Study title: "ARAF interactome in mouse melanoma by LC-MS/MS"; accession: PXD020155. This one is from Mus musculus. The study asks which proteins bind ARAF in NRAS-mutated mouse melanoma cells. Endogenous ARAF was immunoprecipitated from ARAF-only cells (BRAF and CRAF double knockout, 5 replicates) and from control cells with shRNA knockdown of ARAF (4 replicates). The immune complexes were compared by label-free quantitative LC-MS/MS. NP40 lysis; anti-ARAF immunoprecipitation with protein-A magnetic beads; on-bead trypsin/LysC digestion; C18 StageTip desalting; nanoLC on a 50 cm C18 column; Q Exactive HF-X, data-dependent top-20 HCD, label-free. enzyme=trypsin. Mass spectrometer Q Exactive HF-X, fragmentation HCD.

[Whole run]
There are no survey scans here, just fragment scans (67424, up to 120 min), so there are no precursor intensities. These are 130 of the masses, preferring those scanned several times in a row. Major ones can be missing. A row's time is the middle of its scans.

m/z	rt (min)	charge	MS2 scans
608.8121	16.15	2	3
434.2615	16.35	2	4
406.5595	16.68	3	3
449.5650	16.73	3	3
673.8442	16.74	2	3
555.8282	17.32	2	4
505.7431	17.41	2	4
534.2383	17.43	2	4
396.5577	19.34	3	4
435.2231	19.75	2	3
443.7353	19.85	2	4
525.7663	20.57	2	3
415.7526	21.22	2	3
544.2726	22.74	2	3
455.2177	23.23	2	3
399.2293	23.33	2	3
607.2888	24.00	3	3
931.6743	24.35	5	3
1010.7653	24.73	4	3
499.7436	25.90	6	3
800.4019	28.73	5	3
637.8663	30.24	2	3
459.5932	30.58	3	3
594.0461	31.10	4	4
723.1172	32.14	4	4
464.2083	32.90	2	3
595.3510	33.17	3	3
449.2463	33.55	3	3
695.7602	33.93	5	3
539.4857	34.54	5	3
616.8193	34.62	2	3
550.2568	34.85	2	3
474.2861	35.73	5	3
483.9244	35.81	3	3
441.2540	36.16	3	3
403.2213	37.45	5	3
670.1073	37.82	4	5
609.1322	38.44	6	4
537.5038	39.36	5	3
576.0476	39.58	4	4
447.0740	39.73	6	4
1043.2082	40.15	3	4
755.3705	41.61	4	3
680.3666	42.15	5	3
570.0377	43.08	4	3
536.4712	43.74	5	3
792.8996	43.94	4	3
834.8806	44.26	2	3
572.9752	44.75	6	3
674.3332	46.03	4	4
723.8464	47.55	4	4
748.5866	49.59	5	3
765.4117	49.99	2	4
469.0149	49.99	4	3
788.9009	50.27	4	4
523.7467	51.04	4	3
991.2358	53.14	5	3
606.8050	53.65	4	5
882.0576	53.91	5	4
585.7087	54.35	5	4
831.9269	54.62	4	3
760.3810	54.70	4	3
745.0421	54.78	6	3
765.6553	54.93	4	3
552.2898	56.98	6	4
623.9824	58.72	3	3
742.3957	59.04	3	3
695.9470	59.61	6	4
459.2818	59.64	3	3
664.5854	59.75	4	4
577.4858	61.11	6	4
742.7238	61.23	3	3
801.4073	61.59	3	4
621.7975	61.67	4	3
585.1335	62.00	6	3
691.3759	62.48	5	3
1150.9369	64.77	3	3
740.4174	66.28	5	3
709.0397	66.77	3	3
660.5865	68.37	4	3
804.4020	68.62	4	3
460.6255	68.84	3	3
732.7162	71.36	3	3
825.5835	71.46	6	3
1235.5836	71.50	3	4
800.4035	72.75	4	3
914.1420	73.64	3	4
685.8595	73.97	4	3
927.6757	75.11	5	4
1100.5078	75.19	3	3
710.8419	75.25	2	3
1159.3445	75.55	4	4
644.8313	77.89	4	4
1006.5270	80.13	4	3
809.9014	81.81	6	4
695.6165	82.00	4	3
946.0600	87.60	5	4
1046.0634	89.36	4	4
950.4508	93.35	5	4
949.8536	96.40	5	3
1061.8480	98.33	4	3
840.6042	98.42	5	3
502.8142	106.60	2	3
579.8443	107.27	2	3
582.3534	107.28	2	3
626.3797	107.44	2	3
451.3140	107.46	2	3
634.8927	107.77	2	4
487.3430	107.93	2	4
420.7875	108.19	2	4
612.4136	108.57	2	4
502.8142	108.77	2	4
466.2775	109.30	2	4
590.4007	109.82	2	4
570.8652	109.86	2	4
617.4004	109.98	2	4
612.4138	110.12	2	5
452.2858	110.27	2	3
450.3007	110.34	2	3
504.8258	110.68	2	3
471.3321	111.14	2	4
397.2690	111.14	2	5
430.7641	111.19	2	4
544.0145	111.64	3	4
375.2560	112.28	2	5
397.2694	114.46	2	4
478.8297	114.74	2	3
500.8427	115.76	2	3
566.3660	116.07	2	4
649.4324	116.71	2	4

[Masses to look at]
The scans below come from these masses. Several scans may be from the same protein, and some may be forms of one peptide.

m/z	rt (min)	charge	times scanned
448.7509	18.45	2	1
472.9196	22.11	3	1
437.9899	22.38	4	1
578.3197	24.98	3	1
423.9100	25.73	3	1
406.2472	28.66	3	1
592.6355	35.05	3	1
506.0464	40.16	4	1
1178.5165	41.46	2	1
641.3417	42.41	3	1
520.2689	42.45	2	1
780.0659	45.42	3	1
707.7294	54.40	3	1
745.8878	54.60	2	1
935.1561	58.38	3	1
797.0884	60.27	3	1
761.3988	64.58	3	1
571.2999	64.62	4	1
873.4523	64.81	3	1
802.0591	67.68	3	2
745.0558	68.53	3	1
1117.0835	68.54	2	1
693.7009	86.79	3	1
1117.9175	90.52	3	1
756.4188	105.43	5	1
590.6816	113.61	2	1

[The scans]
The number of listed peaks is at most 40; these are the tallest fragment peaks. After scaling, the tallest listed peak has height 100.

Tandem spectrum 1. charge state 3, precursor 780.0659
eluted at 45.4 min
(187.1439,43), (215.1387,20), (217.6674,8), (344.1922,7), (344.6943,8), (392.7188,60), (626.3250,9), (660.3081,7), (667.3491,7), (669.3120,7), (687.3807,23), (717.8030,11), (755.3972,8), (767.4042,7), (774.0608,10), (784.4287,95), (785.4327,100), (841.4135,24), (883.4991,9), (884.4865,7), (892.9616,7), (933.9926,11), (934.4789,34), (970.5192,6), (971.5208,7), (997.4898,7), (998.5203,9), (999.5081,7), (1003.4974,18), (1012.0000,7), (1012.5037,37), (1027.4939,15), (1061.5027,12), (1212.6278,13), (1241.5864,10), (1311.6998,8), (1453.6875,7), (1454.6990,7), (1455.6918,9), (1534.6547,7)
Leading candidate: RSPVADSAGWVDVDKETLQHK (90%)
Source protein: Sulfide:quinone oxidoreductase, mitochondrial (Sqor, Q9R112)
Annotated peaks: 626.3250 [b6]; 755.3972 [y6]; 774.0608 [parent-H2O(3+)]; 841.4135 [b9]; 883.4991 [y7]; 998.5203 [y8]; 999.5081 [y18(2+)]; 1027.4939 [b10]; 1212.6278 [y10]; 1241.5864 [b12]; 1311.6998 [y11]; 1455.6918 [b14]

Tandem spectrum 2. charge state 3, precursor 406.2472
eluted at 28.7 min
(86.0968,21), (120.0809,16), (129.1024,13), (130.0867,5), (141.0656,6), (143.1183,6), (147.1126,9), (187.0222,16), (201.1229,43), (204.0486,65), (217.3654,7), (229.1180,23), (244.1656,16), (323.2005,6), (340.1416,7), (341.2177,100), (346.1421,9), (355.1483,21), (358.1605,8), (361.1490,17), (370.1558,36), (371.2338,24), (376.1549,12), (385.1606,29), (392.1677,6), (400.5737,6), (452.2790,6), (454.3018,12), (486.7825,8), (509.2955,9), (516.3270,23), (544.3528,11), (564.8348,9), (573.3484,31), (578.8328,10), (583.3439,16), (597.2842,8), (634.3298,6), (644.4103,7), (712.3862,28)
Leading candidate: ANARLFGIRAK (90%)
Source protein: Large ribosomal subunit protein eL13 (Rpl13, P47963)
Annotated peaks: 86.0968 [imm L/I]; 120.0809 [imm F]; 129.1024 [y1-H2O]; 130.0867 [y1-NH3]; 147.1126 [y1]; 201.1229 [y2-NH3]; 400.5737 [parent-NH3(3+)]; 516.3270 [y9(2+)]; 544.3528 [y5]; 564.8348 [y10-NH3(2+)]; 573.3484 [y10(2+)]; 712.3862 [b7-H2O]
Probable co-eluting peptide: VEELPPK/2 at m/z 406.23, with 229.1180 [b2]; 244.1656 [y2]; 341.2177 [y3]; 358.1605 [b3]; 454.3018 [y4]; 583.3439 [y5]

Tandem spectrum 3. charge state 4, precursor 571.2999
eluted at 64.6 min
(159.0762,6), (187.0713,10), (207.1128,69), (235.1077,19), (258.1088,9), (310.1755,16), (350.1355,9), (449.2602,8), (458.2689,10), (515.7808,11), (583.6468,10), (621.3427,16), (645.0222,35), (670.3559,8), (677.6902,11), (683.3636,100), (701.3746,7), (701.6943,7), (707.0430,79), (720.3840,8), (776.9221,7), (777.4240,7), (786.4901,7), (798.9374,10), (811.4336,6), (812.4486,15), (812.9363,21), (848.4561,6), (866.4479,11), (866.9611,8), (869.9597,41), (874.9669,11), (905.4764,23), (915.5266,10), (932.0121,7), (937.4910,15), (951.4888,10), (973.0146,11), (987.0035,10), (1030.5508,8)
Leading candidate: YADALQEIIRERDVSVNYK (90%)
Source protein: Sulfide:quinone oxidoreductase, mitochondrial (Sqor, Q9R112)
Annotated peaks: 159.0762 [AD-CO internal]; 187.0713 [AD internal]; 207.1128 [a2]; 235.1077 [b2]; 258.1088 [QE internal]; 310.1755 [y2]; 350.1355 [b3]; 583.6468 [y14(3+)]; 621.3427 [y15(3+)]; 645.0222 [y16(3+)]; 683.3636 [y17(3+)]; 707.0430 [y18(3+)]; 866.4479 [y14-NH3(2+)]; 874.9669 [y14(2+)]; 987.0035 [b17(2+)]

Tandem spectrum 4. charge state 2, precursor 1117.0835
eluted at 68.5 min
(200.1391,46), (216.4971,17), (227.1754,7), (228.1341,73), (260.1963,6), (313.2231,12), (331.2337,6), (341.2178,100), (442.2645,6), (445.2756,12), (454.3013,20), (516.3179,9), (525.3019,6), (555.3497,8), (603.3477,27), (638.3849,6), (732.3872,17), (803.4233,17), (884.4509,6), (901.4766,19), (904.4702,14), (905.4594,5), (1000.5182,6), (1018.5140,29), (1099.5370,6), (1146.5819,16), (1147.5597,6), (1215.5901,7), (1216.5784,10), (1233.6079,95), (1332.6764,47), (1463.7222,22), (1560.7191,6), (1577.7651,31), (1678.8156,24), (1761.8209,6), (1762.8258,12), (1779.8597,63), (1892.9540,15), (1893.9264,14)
Leading candidate: NILITTNMVSQNTAESANALK (99%)
Source protein: Transcription initiation factor TFIID subunit 9 (Taf9, Q8VI33)
Annotated peaks: 200.1391 [a2]; 227.1754 [IL internal]; 228.1341 [b2]; 260.1963 [y2]; 313.2231 [a3]; 331.2337 [y3]; 341.2178 [b3]; 445.2756 [y4]; 454.3013 [b4]; 516.3179 [y5]; 555.3497 [b5]; 603.3477 [y6]; 638.3849 [b6-H2O]; 732.3872 [y7]; 803.4233 [y8]; 884.4509 [b8-NH3]; 901.4766 [b8]; 904.4702 [y9]; 1000.5182 [y10-H2O]; 1018.5140 [y10]; 1146.5819 [y11]; 1215.5901 [y12-H2O]; 1216.5784 [y12-NH3]; 1233.6079 [y12]; 1332.6764 [y13]; 1463.7222 [y14]; 1560.7191 [y15-NH3]; 1577.7651 [y15]; 1678.8156 [y16]; 1761.8209 [y17-H2O]; 1762.8258 [y17-NH3]; 1779.8597 [y17]; 1892.9540 [y18]

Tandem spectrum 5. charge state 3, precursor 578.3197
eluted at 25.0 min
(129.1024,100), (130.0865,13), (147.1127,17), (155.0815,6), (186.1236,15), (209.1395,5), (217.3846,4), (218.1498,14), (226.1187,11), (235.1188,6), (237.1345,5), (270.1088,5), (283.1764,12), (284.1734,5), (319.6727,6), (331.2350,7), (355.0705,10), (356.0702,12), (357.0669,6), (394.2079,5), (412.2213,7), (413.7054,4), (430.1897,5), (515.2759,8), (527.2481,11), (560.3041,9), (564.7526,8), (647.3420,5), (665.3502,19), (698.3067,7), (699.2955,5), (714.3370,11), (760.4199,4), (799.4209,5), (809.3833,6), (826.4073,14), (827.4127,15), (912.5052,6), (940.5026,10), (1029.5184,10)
Leading candidate: APSRNGMILKPHFHK (90%)
Source protein: Large ribosomal subunit protein eL13 (Rpl13, P47963)
Annotated peaks: 129.1024 [y1-H2O]; 130.0865 [y1-NH3]; 147.1127 [y1]; 284.1734 [y2]; 665.3502 [y5]; 714.3370 [b7]; 799.4209 [a8]; 827.4127 [b8]; 912.5052 [a9]; 940.5026 [b9]

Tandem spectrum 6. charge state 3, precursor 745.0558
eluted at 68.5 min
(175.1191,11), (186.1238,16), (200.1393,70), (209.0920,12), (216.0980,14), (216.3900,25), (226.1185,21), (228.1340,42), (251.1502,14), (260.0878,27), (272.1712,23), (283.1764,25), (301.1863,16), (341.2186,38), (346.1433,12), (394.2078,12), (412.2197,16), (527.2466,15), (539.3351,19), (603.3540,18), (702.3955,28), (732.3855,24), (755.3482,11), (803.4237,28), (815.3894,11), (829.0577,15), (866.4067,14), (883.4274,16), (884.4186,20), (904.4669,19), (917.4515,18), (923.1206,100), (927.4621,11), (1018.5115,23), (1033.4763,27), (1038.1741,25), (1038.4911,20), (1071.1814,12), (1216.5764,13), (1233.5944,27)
The same neutral mass as scan 4, in a different charge state and at about the same time. The peaks in common include scan 4's b2, b3, y6, y7, y8, y9, y10 and y12.
Leading candidate: NILITTNMVSQNTAESANALK (90%)
Source protein: Transcription initiation factor TFIID subunit 9 (Taf9, Q8VI33)
Annotated peaks: 200.1393 [a2]; 228.1340 [b2]; 341.2186 [b3]; 603.3540 [y6]; 732.3855 [y7]; 803.4237 [y8]; 904.4669 [y9]; 1018.5115 [y10]; 1216.5764 [y12-NH3]; 1233.5944 [y12]

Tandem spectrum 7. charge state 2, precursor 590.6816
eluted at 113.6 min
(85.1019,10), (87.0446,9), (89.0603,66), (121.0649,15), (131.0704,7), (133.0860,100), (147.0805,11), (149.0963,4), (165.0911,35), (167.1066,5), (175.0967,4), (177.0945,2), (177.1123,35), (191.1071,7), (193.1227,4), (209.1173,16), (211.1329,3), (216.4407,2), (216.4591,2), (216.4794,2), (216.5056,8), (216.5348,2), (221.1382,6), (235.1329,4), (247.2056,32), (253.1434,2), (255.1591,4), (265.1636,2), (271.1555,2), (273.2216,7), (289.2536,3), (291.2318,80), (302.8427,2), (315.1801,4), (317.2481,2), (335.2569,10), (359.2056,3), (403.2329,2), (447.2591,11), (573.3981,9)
Leading candidate: unassigned

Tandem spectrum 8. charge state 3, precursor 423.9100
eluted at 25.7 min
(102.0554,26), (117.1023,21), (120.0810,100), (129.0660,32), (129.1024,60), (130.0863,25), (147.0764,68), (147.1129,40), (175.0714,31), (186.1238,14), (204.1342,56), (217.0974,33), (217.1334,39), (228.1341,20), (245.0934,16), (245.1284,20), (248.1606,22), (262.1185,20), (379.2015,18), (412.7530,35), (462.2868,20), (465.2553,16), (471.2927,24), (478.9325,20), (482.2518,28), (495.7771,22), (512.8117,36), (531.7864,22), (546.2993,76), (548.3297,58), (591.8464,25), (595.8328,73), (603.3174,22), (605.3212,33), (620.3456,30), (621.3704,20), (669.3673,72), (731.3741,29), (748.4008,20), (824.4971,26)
Leading candidate: SSATVGPKAPAVGK (99%)
Source protein: Histone H2AX (H2ax, P27661)
Annotated peaks: 129.1024 [y1-H2O]; 130.0863 [y1-NH3]; 147.0764 [a2]; 147.1129 [y1]; 175.0714 [b2]; 186.1238 [y2-H2O]; 204.1342 [y2]; 228.1341 [AVG internal]; 412.7530 [y9(2+)]; 462.2868 [y10(2+)]; 471.2927 [y5]; 512.8117 [y11(2+)]; 548.3297 [y12(2+)]; 591.8464 [y13(2+)]; 824.4971 [y9]

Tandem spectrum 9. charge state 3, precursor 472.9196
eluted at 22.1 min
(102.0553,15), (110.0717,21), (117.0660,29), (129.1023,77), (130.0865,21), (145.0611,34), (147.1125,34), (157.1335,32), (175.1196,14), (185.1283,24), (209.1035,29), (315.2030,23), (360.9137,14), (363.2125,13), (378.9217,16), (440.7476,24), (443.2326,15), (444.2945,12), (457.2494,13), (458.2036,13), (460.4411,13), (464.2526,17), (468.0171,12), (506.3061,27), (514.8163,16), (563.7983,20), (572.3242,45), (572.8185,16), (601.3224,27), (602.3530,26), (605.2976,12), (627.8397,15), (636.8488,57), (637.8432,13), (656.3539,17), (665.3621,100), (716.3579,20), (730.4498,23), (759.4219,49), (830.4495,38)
Leading candidate: SGEDQGIKGRIEK (99%)
Source protein: Death-inducer obliterator 1 (Dido1, Q8C9B9)
Annotated peaks: 102.0553 [imm E]; 117.0660 [a2]; 129.1023 [y1-H2O]; 130.0865 [y1-NH3]; 145.0611 [b2]; 147.1125 [y1]; 506.3061 [y9-NH3(2+)]; 514.8163 [y9(2+)]; 572.3242 [y10(2+)]; 602.3530 [y5]; 627.8397 [y11-H2O(2+)]; 636.8488 [y11(2+)]; 656.3539 [y12-H2O(2+)]; 665.3621 [y12(2+)]; 730.4498 [y6]

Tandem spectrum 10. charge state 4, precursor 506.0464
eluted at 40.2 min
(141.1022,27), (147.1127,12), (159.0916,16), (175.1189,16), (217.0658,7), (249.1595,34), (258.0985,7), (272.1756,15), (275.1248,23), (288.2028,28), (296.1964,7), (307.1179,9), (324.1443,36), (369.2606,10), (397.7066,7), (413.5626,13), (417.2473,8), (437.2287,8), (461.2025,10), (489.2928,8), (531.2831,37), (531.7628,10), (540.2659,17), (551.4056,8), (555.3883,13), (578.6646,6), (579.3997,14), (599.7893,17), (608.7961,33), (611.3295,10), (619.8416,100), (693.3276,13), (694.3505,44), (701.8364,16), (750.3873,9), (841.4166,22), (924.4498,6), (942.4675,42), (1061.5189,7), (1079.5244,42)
Leading candidate: IRVPIKDEEEEKPVVIK (90%)
Source protein: Targeting protein for Xklp2 (Tpx2, A2APB8)
Annotated peaks: 147.1127 [y1]; 369.2606 [b3]; 551.4056 [a5]; 555.3883 [y5]; 579.3997 [b5]

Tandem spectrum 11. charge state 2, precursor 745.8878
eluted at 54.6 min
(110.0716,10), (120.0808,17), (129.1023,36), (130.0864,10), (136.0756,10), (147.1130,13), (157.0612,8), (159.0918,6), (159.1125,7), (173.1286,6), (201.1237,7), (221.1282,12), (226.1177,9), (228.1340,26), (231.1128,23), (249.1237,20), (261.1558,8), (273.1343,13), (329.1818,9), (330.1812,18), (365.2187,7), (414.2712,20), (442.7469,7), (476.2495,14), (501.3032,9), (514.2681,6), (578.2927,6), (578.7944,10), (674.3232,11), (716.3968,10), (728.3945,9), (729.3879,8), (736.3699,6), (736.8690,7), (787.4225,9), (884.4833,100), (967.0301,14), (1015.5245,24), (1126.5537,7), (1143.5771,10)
Leading candidate: FTVQMPASQSPAVK (99%)
Source protein: Transcription initiation factor TFIID subunit 9 (Taf9, Q8VI33)
Annotated peaks: 120.0808 [imm F]; 129.1023 [y1-H2O]; 130.0864 [y1-NH3]; 147.1130 [y1]; 173.1286 [TV-CO internal]; 201.1237 [TV internal]; 221.1282 [a2]; 228.1340 [VQ internal]; 231.1128 [b2-H2O]; 249.1237 [b2]; 329.1818 [TVQ internal]; 330.1812 [b3-H2O]; 414.2712 [y4]; 442.7469 [y9(2+)]; 476.2495 [b4]; 501.3032 [y5]; 716.3968 [y7]; 884.4833 [y9]; 1015.5245 [y10]; 1126.5537 [y11-NH3]; 1143.5771 [y11]

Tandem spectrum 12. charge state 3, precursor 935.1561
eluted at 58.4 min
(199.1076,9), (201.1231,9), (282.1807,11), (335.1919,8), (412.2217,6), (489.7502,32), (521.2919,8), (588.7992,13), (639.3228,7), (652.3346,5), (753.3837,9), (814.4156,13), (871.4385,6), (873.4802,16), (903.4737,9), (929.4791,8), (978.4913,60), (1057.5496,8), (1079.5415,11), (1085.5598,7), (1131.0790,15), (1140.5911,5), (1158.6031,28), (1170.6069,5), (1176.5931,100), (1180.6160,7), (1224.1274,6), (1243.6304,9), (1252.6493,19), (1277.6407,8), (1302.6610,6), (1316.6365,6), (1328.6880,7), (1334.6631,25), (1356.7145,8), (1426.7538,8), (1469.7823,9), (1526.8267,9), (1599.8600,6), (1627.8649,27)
Leading candidate: LSVGSVSSRPSTPTLGTPTPQTMSVSTK (99%)
Source protein: Transcription initiation factor TFIID subunit 9 (Taf9, Q8VI33)
Annotated peaks: 199.1076 [TP internal]; 201.1231 [b2]; 282.1807 [b3-H2O]; 335.1919 [y3]; 489.7502 [y9(2+)]; 521.2919 [y5]; 588.7992 [y11(2+)]; 639.3228 [y12(2+)]; 652.3346 [y6]; 753.3837 [y7]; 814.4156 [y16-H2O(2+)]; 873.4802 [b9]; 929.4791 [parent-NH3(3+)]; 978.4913 [y9]; 1079.5415 [y10]; 1131.0790 [y22(2+)]; 1140.5911 [b12-H2O]; 1158.6031 [b12]; 1176.5931 [y11]; 1180.6160 [y23(2+)]; 1224.1274 [y24(2+)]; 1243.6304 [y25-H2O(2+)]; 1252.6493 [y25(2+)]; 1277.6407 [y12]; 1316.6365 [y13-H2O]; 1334.6631 [y13]; 1356.7145 [b14]; 1469.7823 [b15]; 1526.8267 [b16]; 1627.8649 [b17]

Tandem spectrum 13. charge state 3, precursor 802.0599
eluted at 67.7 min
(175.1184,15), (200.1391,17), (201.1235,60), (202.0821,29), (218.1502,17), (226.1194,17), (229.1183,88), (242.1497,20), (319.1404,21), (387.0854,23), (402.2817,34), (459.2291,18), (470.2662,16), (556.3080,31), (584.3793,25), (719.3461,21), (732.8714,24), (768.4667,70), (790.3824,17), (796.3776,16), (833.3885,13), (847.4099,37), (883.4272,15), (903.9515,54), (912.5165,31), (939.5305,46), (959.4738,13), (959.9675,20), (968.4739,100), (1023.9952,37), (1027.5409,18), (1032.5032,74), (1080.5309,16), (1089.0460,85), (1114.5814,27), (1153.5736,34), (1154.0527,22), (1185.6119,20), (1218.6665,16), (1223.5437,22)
Leading candidate: NSSPSISPNTSFASDGSPSPLGGIK (90%)
Source protein: 5'-3' exoribonuclease 2 (Xrn2, Q9DBR1)
Annotated peaks: 202.0821 [b2]; 584.3793 [y6]; 768.4667 [y8]; 796.3776 [parent-NH3(3+)]; 912.5165 [y10]; 1027.5409 [y11]; 1114.5814 [y12]; 1185.6119 [y13]

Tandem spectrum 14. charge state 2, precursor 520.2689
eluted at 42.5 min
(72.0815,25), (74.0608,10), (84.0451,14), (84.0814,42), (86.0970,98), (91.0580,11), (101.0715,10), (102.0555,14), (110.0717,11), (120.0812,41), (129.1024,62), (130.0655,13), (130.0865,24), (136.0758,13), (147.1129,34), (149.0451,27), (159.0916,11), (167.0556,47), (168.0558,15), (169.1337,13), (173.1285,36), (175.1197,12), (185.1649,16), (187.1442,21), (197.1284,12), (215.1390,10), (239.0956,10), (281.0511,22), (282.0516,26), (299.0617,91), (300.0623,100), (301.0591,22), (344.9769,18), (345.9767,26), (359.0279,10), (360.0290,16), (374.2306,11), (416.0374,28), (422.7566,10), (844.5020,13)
Leading candidate: LTDSFTEVK (90%)
Source protein: Terminal nucleotidyltransferase 4B (Tent4b, Q68ED3)
Annotated peaks: 72.0815 [imm V]; 74.0608 [imm T]; 84.0451 [imm E-H2O]; 84.0814 [imm K-NH3]; 86.0970 [imm L/I]; 102.0555 [imm E]; 120.0812 [imm F]; 129.1024 [y1-H2O]; 130.0865 [y1-NH3]; 147.1129 [y1]; 187.1442 [a2]; 197.1284 [b2-H2O]; 215.1390 [b2]

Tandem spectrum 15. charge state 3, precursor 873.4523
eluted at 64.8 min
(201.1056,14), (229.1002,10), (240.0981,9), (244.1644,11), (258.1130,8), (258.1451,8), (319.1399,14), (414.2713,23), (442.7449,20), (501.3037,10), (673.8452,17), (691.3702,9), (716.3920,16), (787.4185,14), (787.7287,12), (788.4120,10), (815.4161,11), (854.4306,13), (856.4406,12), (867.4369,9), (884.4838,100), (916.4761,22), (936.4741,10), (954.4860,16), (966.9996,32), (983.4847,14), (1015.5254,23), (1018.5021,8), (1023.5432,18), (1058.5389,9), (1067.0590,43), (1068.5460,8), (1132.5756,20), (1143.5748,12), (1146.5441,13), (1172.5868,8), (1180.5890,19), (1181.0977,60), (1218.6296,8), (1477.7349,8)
Against scan 11, this peptide measures about 1127.57 Da heavier. Shared peaks include scan 11's y4, y5, y7, y9, y9(2+), y10 and y11.
Leading candidate: VGTPMSLTGQRFTVQMPASQSPAVK (99%)
Source protein: Transcription initiation factor TFIID subunit 9 (Taf9, Q8VI33)
Annotated peaks: 201.1056 [PM-CO internal]; 229.1002 [PM internal]; 258.1451 [b3]; 414.2713 [y4]; 442.7449 [y9(2+)]; 501.3037 [y5]; 716.3920 [y7]; 815.4161 [y15-NH3(2+)]; 884.4838 [y9]; 966.9996 [y18(2+)]; 1015.5254 [y10]; 1023.5432 [y19(2+)]; 1058.5389 [y20-NH3(2+)]; 1067.0590 [y20(2+)]; 1132.5756 [y21(2+)]; 1143.5748 [y11]; 1172.5868 [y22-NH3(2+)]; 1181.0977 [y22(2+)]

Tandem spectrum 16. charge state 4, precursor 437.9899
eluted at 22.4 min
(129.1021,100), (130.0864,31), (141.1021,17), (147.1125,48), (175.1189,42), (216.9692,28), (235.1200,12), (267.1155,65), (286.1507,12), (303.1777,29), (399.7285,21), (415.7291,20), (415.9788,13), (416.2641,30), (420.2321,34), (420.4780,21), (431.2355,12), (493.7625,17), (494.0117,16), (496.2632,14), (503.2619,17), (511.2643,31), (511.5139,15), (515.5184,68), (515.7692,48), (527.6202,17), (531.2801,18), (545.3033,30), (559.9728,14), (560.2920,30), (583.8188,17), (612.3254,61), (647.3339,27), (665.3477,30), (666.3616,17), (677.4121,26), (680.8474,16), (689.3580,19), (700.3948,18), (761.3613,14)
Leading candidate: APSRNGM[Oxidation]ILKPHFHK (90%)
Source protein: Large ribosomal subunit protein eL13 (Rpl13, P47963)
Annotated peaks: 129.1021 [y1-H2O]; 130.0864 [y1-NH3]; 141.1021 [a2]; 147.1125 [y1]; 420.2321 [y14(4+)]; 431.2355 [y3]; 527.6202 [y13(3+)]; 559.9728 [y14(3+)]; 583.8188 [y9(2+)]; 665.3477 [y5]

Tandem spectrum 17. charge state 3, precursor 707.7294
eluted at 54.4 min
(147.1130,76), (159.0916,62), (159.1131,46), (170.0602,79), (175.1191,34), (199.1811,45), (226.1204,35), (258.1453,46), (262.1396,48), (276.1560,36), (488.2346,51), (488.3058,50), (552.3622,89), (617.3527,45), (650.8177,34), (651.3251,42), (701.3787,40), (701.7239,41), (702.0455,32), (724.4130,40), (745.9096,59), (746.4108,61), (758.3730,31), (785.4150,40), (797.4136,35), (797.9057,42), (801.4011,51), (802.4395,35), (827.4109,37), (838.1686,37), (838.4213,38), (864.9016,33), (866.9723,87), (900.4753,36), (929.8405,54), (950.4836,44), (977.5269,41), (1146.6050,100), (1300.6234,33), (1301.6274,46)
Leading candidate: RAPVKPPTQPVGFDLEIEK (90%)
Source protein: Targeting protein for Xklp2 (Tpx2, A2APB8)
Annotated peaks: 147.1130 [y1]; 258.1453 [y2-H2O]; 276.1560 [y2]; 552.3622 [b5]; 701.7239 [parent-H2O(3+)]; 745.9096 [b14(2+)]; 746.4108 [b14(2+) 13C]; 785.4150 [y14(2+)]; 866.9723 [b16(2+)]; 950.4836 [y8]; 1146.6050 [y10]

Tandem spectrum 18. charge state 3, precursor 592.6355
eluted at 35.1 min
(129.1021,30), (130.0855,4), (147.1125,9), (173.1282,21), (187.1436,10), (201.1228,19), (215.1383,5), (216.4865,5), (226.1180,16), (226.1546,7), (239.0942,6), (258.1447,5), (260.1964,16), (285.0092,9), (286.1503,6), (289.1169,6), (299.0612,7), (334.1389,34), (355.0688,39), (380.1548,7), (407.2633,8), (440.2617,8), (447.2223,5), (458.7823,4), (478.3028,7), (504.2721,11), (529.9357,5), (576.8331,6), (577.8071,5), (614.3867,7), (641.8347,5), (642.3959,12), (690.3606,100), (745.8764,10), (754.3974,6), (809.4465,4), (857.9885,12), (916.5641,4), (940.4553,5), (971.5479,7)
Leading candidate: GGGPQPQFPGQREPAPR (90%)
Source protein: Death-inducer obliterator 1 (Dido1, Q8C9B9)
Annotated peaks: 380.1548 [b5-NH3]; 440.2617 [y4]; 504.2721 [y9(2+)]; 577.8071 [y10(2+)]; 641.8347 [y11(2+)]; 690.3606 [y12(2+)]; 745.8764 [y13-NH3(2+)]; 754.3974 [y13(2+)]

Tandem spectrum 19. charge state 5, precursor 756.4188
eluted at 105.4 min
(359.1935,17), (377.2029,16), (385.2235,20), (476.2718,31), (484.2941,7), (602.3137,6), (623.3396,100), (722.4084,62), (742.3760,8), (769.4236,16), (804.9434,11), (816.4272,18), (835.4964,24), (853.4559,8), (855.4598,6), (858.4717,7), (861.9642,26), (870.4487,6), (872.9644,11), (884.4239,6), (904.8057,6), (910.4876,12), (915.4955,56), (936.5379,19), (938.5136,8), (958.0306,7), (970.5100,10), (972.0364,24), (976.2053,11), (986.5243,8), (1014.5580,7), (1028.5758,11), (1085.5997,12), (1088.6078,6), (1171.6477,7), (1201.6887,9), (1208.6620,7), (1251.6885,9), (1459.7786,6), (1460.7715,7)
Leading candidate: unidentified

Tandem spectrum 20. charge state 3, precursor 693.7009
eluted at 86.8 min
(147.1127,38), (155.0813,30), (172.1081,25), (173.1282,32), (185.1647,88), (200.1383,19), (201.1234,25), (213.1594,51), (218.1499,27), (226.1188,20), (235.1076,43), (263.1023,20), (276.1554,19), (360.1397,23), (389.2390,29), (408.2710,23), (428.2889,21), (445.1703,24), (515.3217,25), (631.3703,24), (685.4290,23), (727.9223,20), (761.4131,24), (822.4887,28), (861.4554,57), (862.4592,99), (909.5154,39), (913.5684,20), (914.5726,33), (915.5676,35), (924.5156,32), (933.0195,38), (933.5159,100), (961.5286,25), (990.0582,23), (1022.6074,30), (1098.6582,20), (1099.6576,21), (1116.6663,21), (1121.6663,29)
Leading candidate: QAFDYAYVVLSHAVSPIAK (99%)
Source protein: Terminal nucleotidyltransferase 4B (Tent4b, Q68ED3)
Annotated peaks: 147.1127 [y1]; 172.1081 [a2]; 200.1383 [y2-H2O]; 201.1234 [y2-NH3]; 218.1499 [y2]; 428.2889 [y4]; 445.1703 [b4-NH3]; 515.3217 [y5]; 685.4290 [y7]; 727.9223 [y14(2+)]; 822.4887 [y8]; 909.5154 [y9]; 1022.6074 [y10]; 1121.6663 [y11]
Probable co-eluting peptide: VLFVRNLATTVTEEILEK/3 at m/z 692.40, with 213.1594 [b2]; 276.1554 [y2]; 389.2390 [y3]; 631.3703 [y5]; 861.4554 [y7]; 913.5684 [b8]

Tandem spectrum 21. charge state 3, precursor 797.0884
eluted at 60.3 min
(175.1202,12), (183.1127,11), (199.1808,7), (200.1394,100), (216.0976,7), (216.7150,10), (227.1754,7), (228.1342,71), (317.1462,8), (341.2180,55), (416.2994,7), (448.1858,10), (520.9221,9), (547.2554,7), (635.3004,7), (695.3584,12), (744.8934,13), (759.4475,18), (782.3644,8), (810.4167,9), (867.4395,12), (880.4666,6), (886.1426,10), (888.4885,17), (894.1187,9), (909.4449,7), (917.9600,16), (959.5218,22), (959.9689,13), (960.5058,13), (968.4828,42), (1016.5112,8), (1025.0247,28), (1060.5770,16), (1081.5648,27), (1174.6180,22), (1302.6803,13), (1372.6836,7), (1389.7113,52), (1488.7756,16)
Relative to scan 4, the neutral mass is about 156.09 Da heavier. Recurring here: scan 4's b2 and b3. Moved by the same mass: scan 4's y6 to 759.4475 (y7 here), y7 to 888.4885 (y8 here), y8 to 959.5218 (y9 here), y9 to 1060.5770 (y10 here), y10 to 1174.6180 (y11 here).
Leading candidate: NILITTNMVSQNTAESANALKR (99%)
Source protein: Transcription initiation factor TFIID subunit 9 (Taf9, Q8VI33)
Annotated peaks: 175.1202 [y1]; 199.1808 [IL-CO internal]; 200.1394 [a2]; 216.0976 [TN internal]; 227.1754 [IL internal]; 228.1342 [b2]; 317.1462 [TTN internal]; 341.2180 [b3]; 416.2994 [y3]; 448.1858 [TTNM internal]; 695.3584 [y13(2+)]; 744.8934 [y14(2+)]; 759.4475 [y7]; 810.4167 [y15(2+)]; 867.4395 [y16(2+)]; 888.4885 [y8]; 909.4449 [y17-NH3(2+)]; 917.9600 [y17(2+)]; 959.5218 [y9]; 959.9689 [y18-NH3(2+)]; 968.4828 [y18(2+)]; 1016.5112 [y19-NH3(2+)]; 1025.0247 [y19(2+)]; 1060.5770 [y10]; 1081.5648 [y20(2+)]; 1174.6180 [y11]; 1302.6803 [y12]; 1372.6836 [y13-NH3]; 1389.7113 [y13]; 1488.7756 [y14]

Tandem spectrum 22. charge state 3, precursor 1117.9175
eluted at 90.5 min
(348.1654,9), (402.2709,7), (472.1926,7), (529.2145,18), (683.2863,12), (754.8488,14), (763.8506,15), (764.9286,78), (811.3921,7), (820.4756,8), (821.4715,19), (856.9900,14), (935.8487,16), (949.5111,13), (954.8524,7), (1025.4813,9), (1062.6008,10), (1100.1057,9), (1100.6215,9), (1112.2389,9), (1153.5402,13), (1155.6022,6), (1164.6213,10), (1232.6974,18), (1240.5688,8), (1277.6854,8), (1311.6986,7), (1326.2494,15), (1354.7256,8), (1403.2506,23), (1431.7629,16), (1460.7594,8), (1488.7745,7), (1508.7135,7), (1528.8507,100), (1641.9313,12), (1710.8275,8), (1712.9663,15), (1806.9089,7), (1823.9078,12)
Leading candidate: GGGGFGGGPGPGGLQSGQTIALPAQGLIEFRDALAK (90%)
Source protein: Transcriptional regulator protein Pur-beta (Purb, O35295)
Annotated peaks: 402.2709 [y4]; 472.1926 [b7-H2O]; 529.2145 [b8-H2O]; 683.2863 [b10-H2O]; 764.9286 [y14(2+)]; 820.4756 [y7]; 821.4715 [y15(2+)]; 856.9900 [y16(2+)]; 949.5111 [y8]; 1025.4813 [b14]; 1062.6008 [y9]; 1100.1057 [y21(2+)]; 1112.2389 [parent-NH3(3+)]; 1153.5402 [b15]; 1232.6974 [y11]; 1240.5688 [b16]; 1277.6854 [y25(2+)]; 1326.2494 [y26(2+)]; 1354.7256 [y27(2+)]; 1403.2506 [y28(2+)]; 1431.7629 [y29(2+)]; 1488.7745 [y31(2+)]; 1508.7135 [b19-H2O]; 1528.8507 [y14]; 1641.9313 [y15]; 1710.8275 [b21]; 1712.9663 [y16]; 1806.9089 [b22-NH3]; 1823.9078 [b22]

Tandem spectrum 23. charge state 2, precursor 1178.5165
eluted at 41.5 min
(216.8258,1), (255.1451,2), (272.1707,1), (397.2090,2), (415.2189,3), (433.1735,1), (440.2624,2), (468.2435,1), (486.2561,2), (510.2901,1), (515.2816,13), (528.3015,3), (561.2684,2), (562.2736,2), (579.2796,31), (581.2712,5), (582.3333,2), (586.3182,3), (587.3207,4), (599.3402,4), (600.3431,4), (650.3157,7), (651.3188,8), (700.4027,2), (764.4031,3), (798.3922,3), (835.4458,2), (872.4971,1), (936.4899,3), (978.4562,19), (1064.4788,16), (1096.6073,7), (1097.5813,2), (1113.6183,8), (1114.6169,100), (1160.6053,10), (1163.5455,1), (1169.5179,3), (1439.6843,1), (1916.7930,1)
Leading candidate: [Acetyl]-ADGDSGSERGGGGGGGGGPGGFQPAPR (60%)
Source protein: Transcriptional regulator protein Pur-beta (Purb, O35295), if the peptide is right
Annotated peaks: 255.1451 [y2-NH3]; 272.1707 [y2]; 440.2624 [y4]; 798.3922 [y19(2+)]; 978.4562 [y23(2+)]; 1064.4788 [y25(2+)]; 1169.5179 [parent-H2O(2+)]; 1439.6843 [y18]; 1916.7930 [b23]

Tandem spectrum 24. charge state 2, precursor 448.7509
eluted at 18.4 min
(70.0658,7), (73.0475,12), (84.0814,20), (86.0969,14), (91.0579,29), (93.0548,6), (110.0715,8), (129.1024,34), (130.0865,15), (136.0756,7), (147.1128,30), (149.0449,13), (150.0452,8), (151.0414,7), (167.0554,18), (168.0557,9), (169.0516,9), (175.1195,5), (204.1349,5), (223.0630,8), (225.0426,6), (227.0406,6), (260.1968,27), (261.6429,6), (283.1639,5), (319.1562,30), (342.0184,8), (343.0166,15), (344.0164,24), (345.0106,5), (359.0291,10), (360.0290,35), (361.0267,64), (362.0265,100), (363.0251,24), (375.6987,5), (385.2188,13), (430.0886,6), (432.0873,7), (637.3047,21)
Leading candidate: RLDHDLK (95%)
Source protein: Isoform 2 of Armadillo repeat-containing protein 8 (Armc8, Q9DBR3-2) (or a close relative)
Annotated peaks: 84.0814 [imm K-NH3]; 86.0969 [imm L/I]; 110.0715 [imm H]; 129.1024 [y1-H2O]; 130.0865 [y1-NH3]; 147.1128 [y1]; 260.1968 [y2]; 261.6429 [b4(2+)]; 319.1562 [b5(2+)]; 375.6987 [b6(2+)]; 385.2188 [b3]; 637.3047 [b5]

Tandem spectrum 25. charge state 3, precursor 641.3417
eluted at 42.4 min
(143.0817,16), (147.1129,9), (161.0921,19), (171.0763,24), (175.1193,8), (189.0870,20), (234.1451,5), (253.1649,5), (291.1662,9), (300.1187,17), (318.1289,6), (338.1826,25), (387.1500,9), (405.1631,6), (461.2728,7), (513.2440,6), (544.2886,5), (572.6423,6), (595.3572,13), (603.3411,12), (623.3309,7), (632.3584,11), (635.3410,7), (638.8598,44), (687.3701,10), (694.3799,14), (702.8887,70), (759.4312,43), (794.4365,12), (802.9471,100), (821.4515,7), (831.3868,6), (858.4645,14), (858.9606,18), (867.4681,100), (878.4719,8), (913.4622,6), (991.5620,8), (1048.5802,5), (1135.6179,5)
Leading candidate: STESLQANVQRLKEYR (99%)
Source protein: Large ribosomal subunit protein eL13 (Rpl13, P47963)
Annotated peaks: 161.0921 [a2]; 171.0763 [b2-H2O]; 175.1193 [y1]; 189.0870 [b2]; 300.1187 [b3-H2O]; 318.1289 [b3]; 338.1826 [y2]; 387.1500 [b4-H2O]; 405.1631 [b4]; 603.3411 [y9(2+)]; 635.3410 [parent-H2O(3+)]; 638.8598 [y10(2+)]; 694.3799 [y11-NH3(2+)]; 702.8887 [y11(2+)]; 759.4312 [y12(2+)]; 794.4365 [y13-NH3(2+)]; 802.9471 [y13(2+)]; 831.3868 [b8]; 858.4645 [y14-H2O(2+)]; 858.9606 [y14-NH3(2+)]; 867.4681 [y14(2+)]
Probable co-eluting peptide: LRVPEPEGLGSK/2 at m/z 641.36, with 147.1129 [y1]; 234.1451 [y2]; 291.1662 [y3]; 461.2728 [y5]; 595.3572 [b5]; 687.3701 [y7]; 821.4515 [b7]; 878.4719 [b8]; 913.4622 [y9]; 991.5620 [b9]; 1048.5802 [b10]; 1135.6179 [b11]

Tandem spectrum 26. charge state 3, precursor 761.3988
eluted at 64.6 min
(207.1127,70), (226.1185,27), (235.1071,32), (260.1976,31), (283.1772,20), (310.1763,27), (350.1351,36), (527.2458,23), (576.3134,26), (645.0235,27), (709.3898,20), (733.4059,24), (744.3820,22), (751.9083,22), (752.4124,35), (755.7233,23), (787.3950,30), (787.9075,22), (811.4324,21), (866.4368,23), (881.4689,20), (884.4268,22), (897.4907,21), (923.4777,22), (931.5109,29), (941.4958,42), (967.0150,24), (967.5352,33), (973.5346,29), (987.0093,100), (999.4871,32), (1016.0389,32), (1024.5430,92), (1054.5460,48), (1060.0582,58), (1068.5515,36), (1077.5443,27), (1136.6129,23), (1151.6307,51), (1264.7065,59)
Same neutral mass as scan 3, at another charge and at about the same time. Recurring here: that scan's b2, b3, b17(2+), y2 and y16(3+).
Leading candidate: YADALQEIIRERDVSVNYK (90%)
Source protein: Sulfide:quinone oxidoreductase, mitochondrial (Sqor, Q9R112)
Annotated peaks: 207.1127 [a2]; 235.1071 [b2]; 310.1763 [y2]; 350.1351 [b3]; 645.0235 [y16(3+)]; 709.3898 [y6]; 755.7233 [parent-NH3(3+)]; 787.3950 [b13(2+)]; 931.5109 [y15(2+)]; 987.0093 [b17(2+)]; 1016.0389 [y17-NH3(2+)]; 1024.5430 [y17(2+)]; 1060.0582 [y18(2+)]; 1068.5515 [b18(2+)]

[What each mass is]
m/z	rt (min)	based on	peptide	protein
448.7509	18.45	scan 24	RLDHDLK	Armc8 (or a close relative)
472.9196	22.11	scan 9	SGEDQGIKGRIEK	Dido1
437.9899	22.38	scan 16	APSRNGM[Oxidation]ILKPHFHK	Rpl13
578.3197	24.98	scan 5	APSRNGMILKPHFHK	Rpl13
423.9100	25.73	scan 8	SSATVGPKAPAVGK	H2ax
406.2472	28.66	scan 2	ANARLFGIRAK	Rpl13
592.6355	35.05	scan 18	GGGPQPQFPGQREPAPR	Dido1
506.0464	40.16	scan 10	IRVPIKDEEEEKPVVIK	Tpx2
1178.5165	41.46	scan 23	[Acetyl]-ADGDSGSERGGGGGGGGGPGGFQPAPR (uncertain)	Purb, if the peptide is right
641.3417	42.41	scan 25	STESLQANVQRLKEYR	Rpl13
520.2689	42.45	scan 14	LTDSFTEVK	Tent4b
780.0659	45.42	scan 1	RSPVADSAGWVDVDKETLQHK	Sqor
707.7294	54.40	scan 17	RAPVKPPTQPVGFDLEIEK	Tpx2
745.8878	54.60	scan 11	FTVQMPASQSPAVK	Taf9
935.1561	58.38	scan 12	LSVGSVSSRPSTPTLGTPTPQTMSVSTK	Taf9
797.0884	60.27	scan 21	NILITTNMVSQNTAESANALKR	Taf9
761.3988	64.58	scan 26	YADALQEIIRERDVSVNYK	Sqor
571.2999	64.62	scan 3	YADALQEIIRERDVSVNYK	Sqor
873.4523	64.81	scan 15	VGTPMSLTGQRFTVQMPASQSPAVK	Taf9
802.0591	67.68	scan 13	NSSPSISPNTSFASDGSPSPLGGIK	Xrn2
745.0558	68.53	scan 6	NILITTNMVSQNTAESANALK	Taf9
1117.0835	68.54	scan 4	NILITTNMVSQNTAESANALK	Taf9
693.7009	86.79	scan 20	QAFDYAYVVLSHAVSPIAK	Tent4b
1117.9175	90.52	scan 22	GGGGFGGGPGPGGLQSGQTIALPAQGLIEFRDALAK	Purb
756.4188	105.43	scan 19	no label	-
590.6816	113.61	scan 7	no label	-

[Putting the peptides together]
- Scans 1, 3 and 26: 2 peptides of Sulfide:quinone oxidoreductase, mitochondrial (Sqor, Q9R112). These scans cover residues 242-260 and 306-326 of its 450 residues.
- Scans 2, 5, 16 and 25: 3 peptides of Large ribosomal subunit protein eL13 (Rpl13, P47963). These scans cover residues 2-16, 106-121 and 187-197 of its 211 residues.
- Scans 4, 6, 11, 12, 15 and 21: 5 peptides of Transcription initiation factor TFIID subunit 9 (Taf9, Q8VI33). These scans cover residues 148-200 and 223-244 of its 264 residues.
- Scans 9 and 18: 2 peptides of Death-inducer obliterator 1 (Dido1, Q8C9B9). These scans cover residues 357-369 and 1755-1771 of its 2256 residues.
- Scans 10 and 17: 2 peptides of Targeting protein for Xklp2 (Tpx2, A2APB8). These scans cover residues 421-439 and 495-511 of its 745 residues.
- Scans 14 and 20: 2 peptides of Terminal nucleotidyltransferase 4B (Tent4b, Q68ED3). These scans cover residues 236-244 and 396-414 of its 633 residues.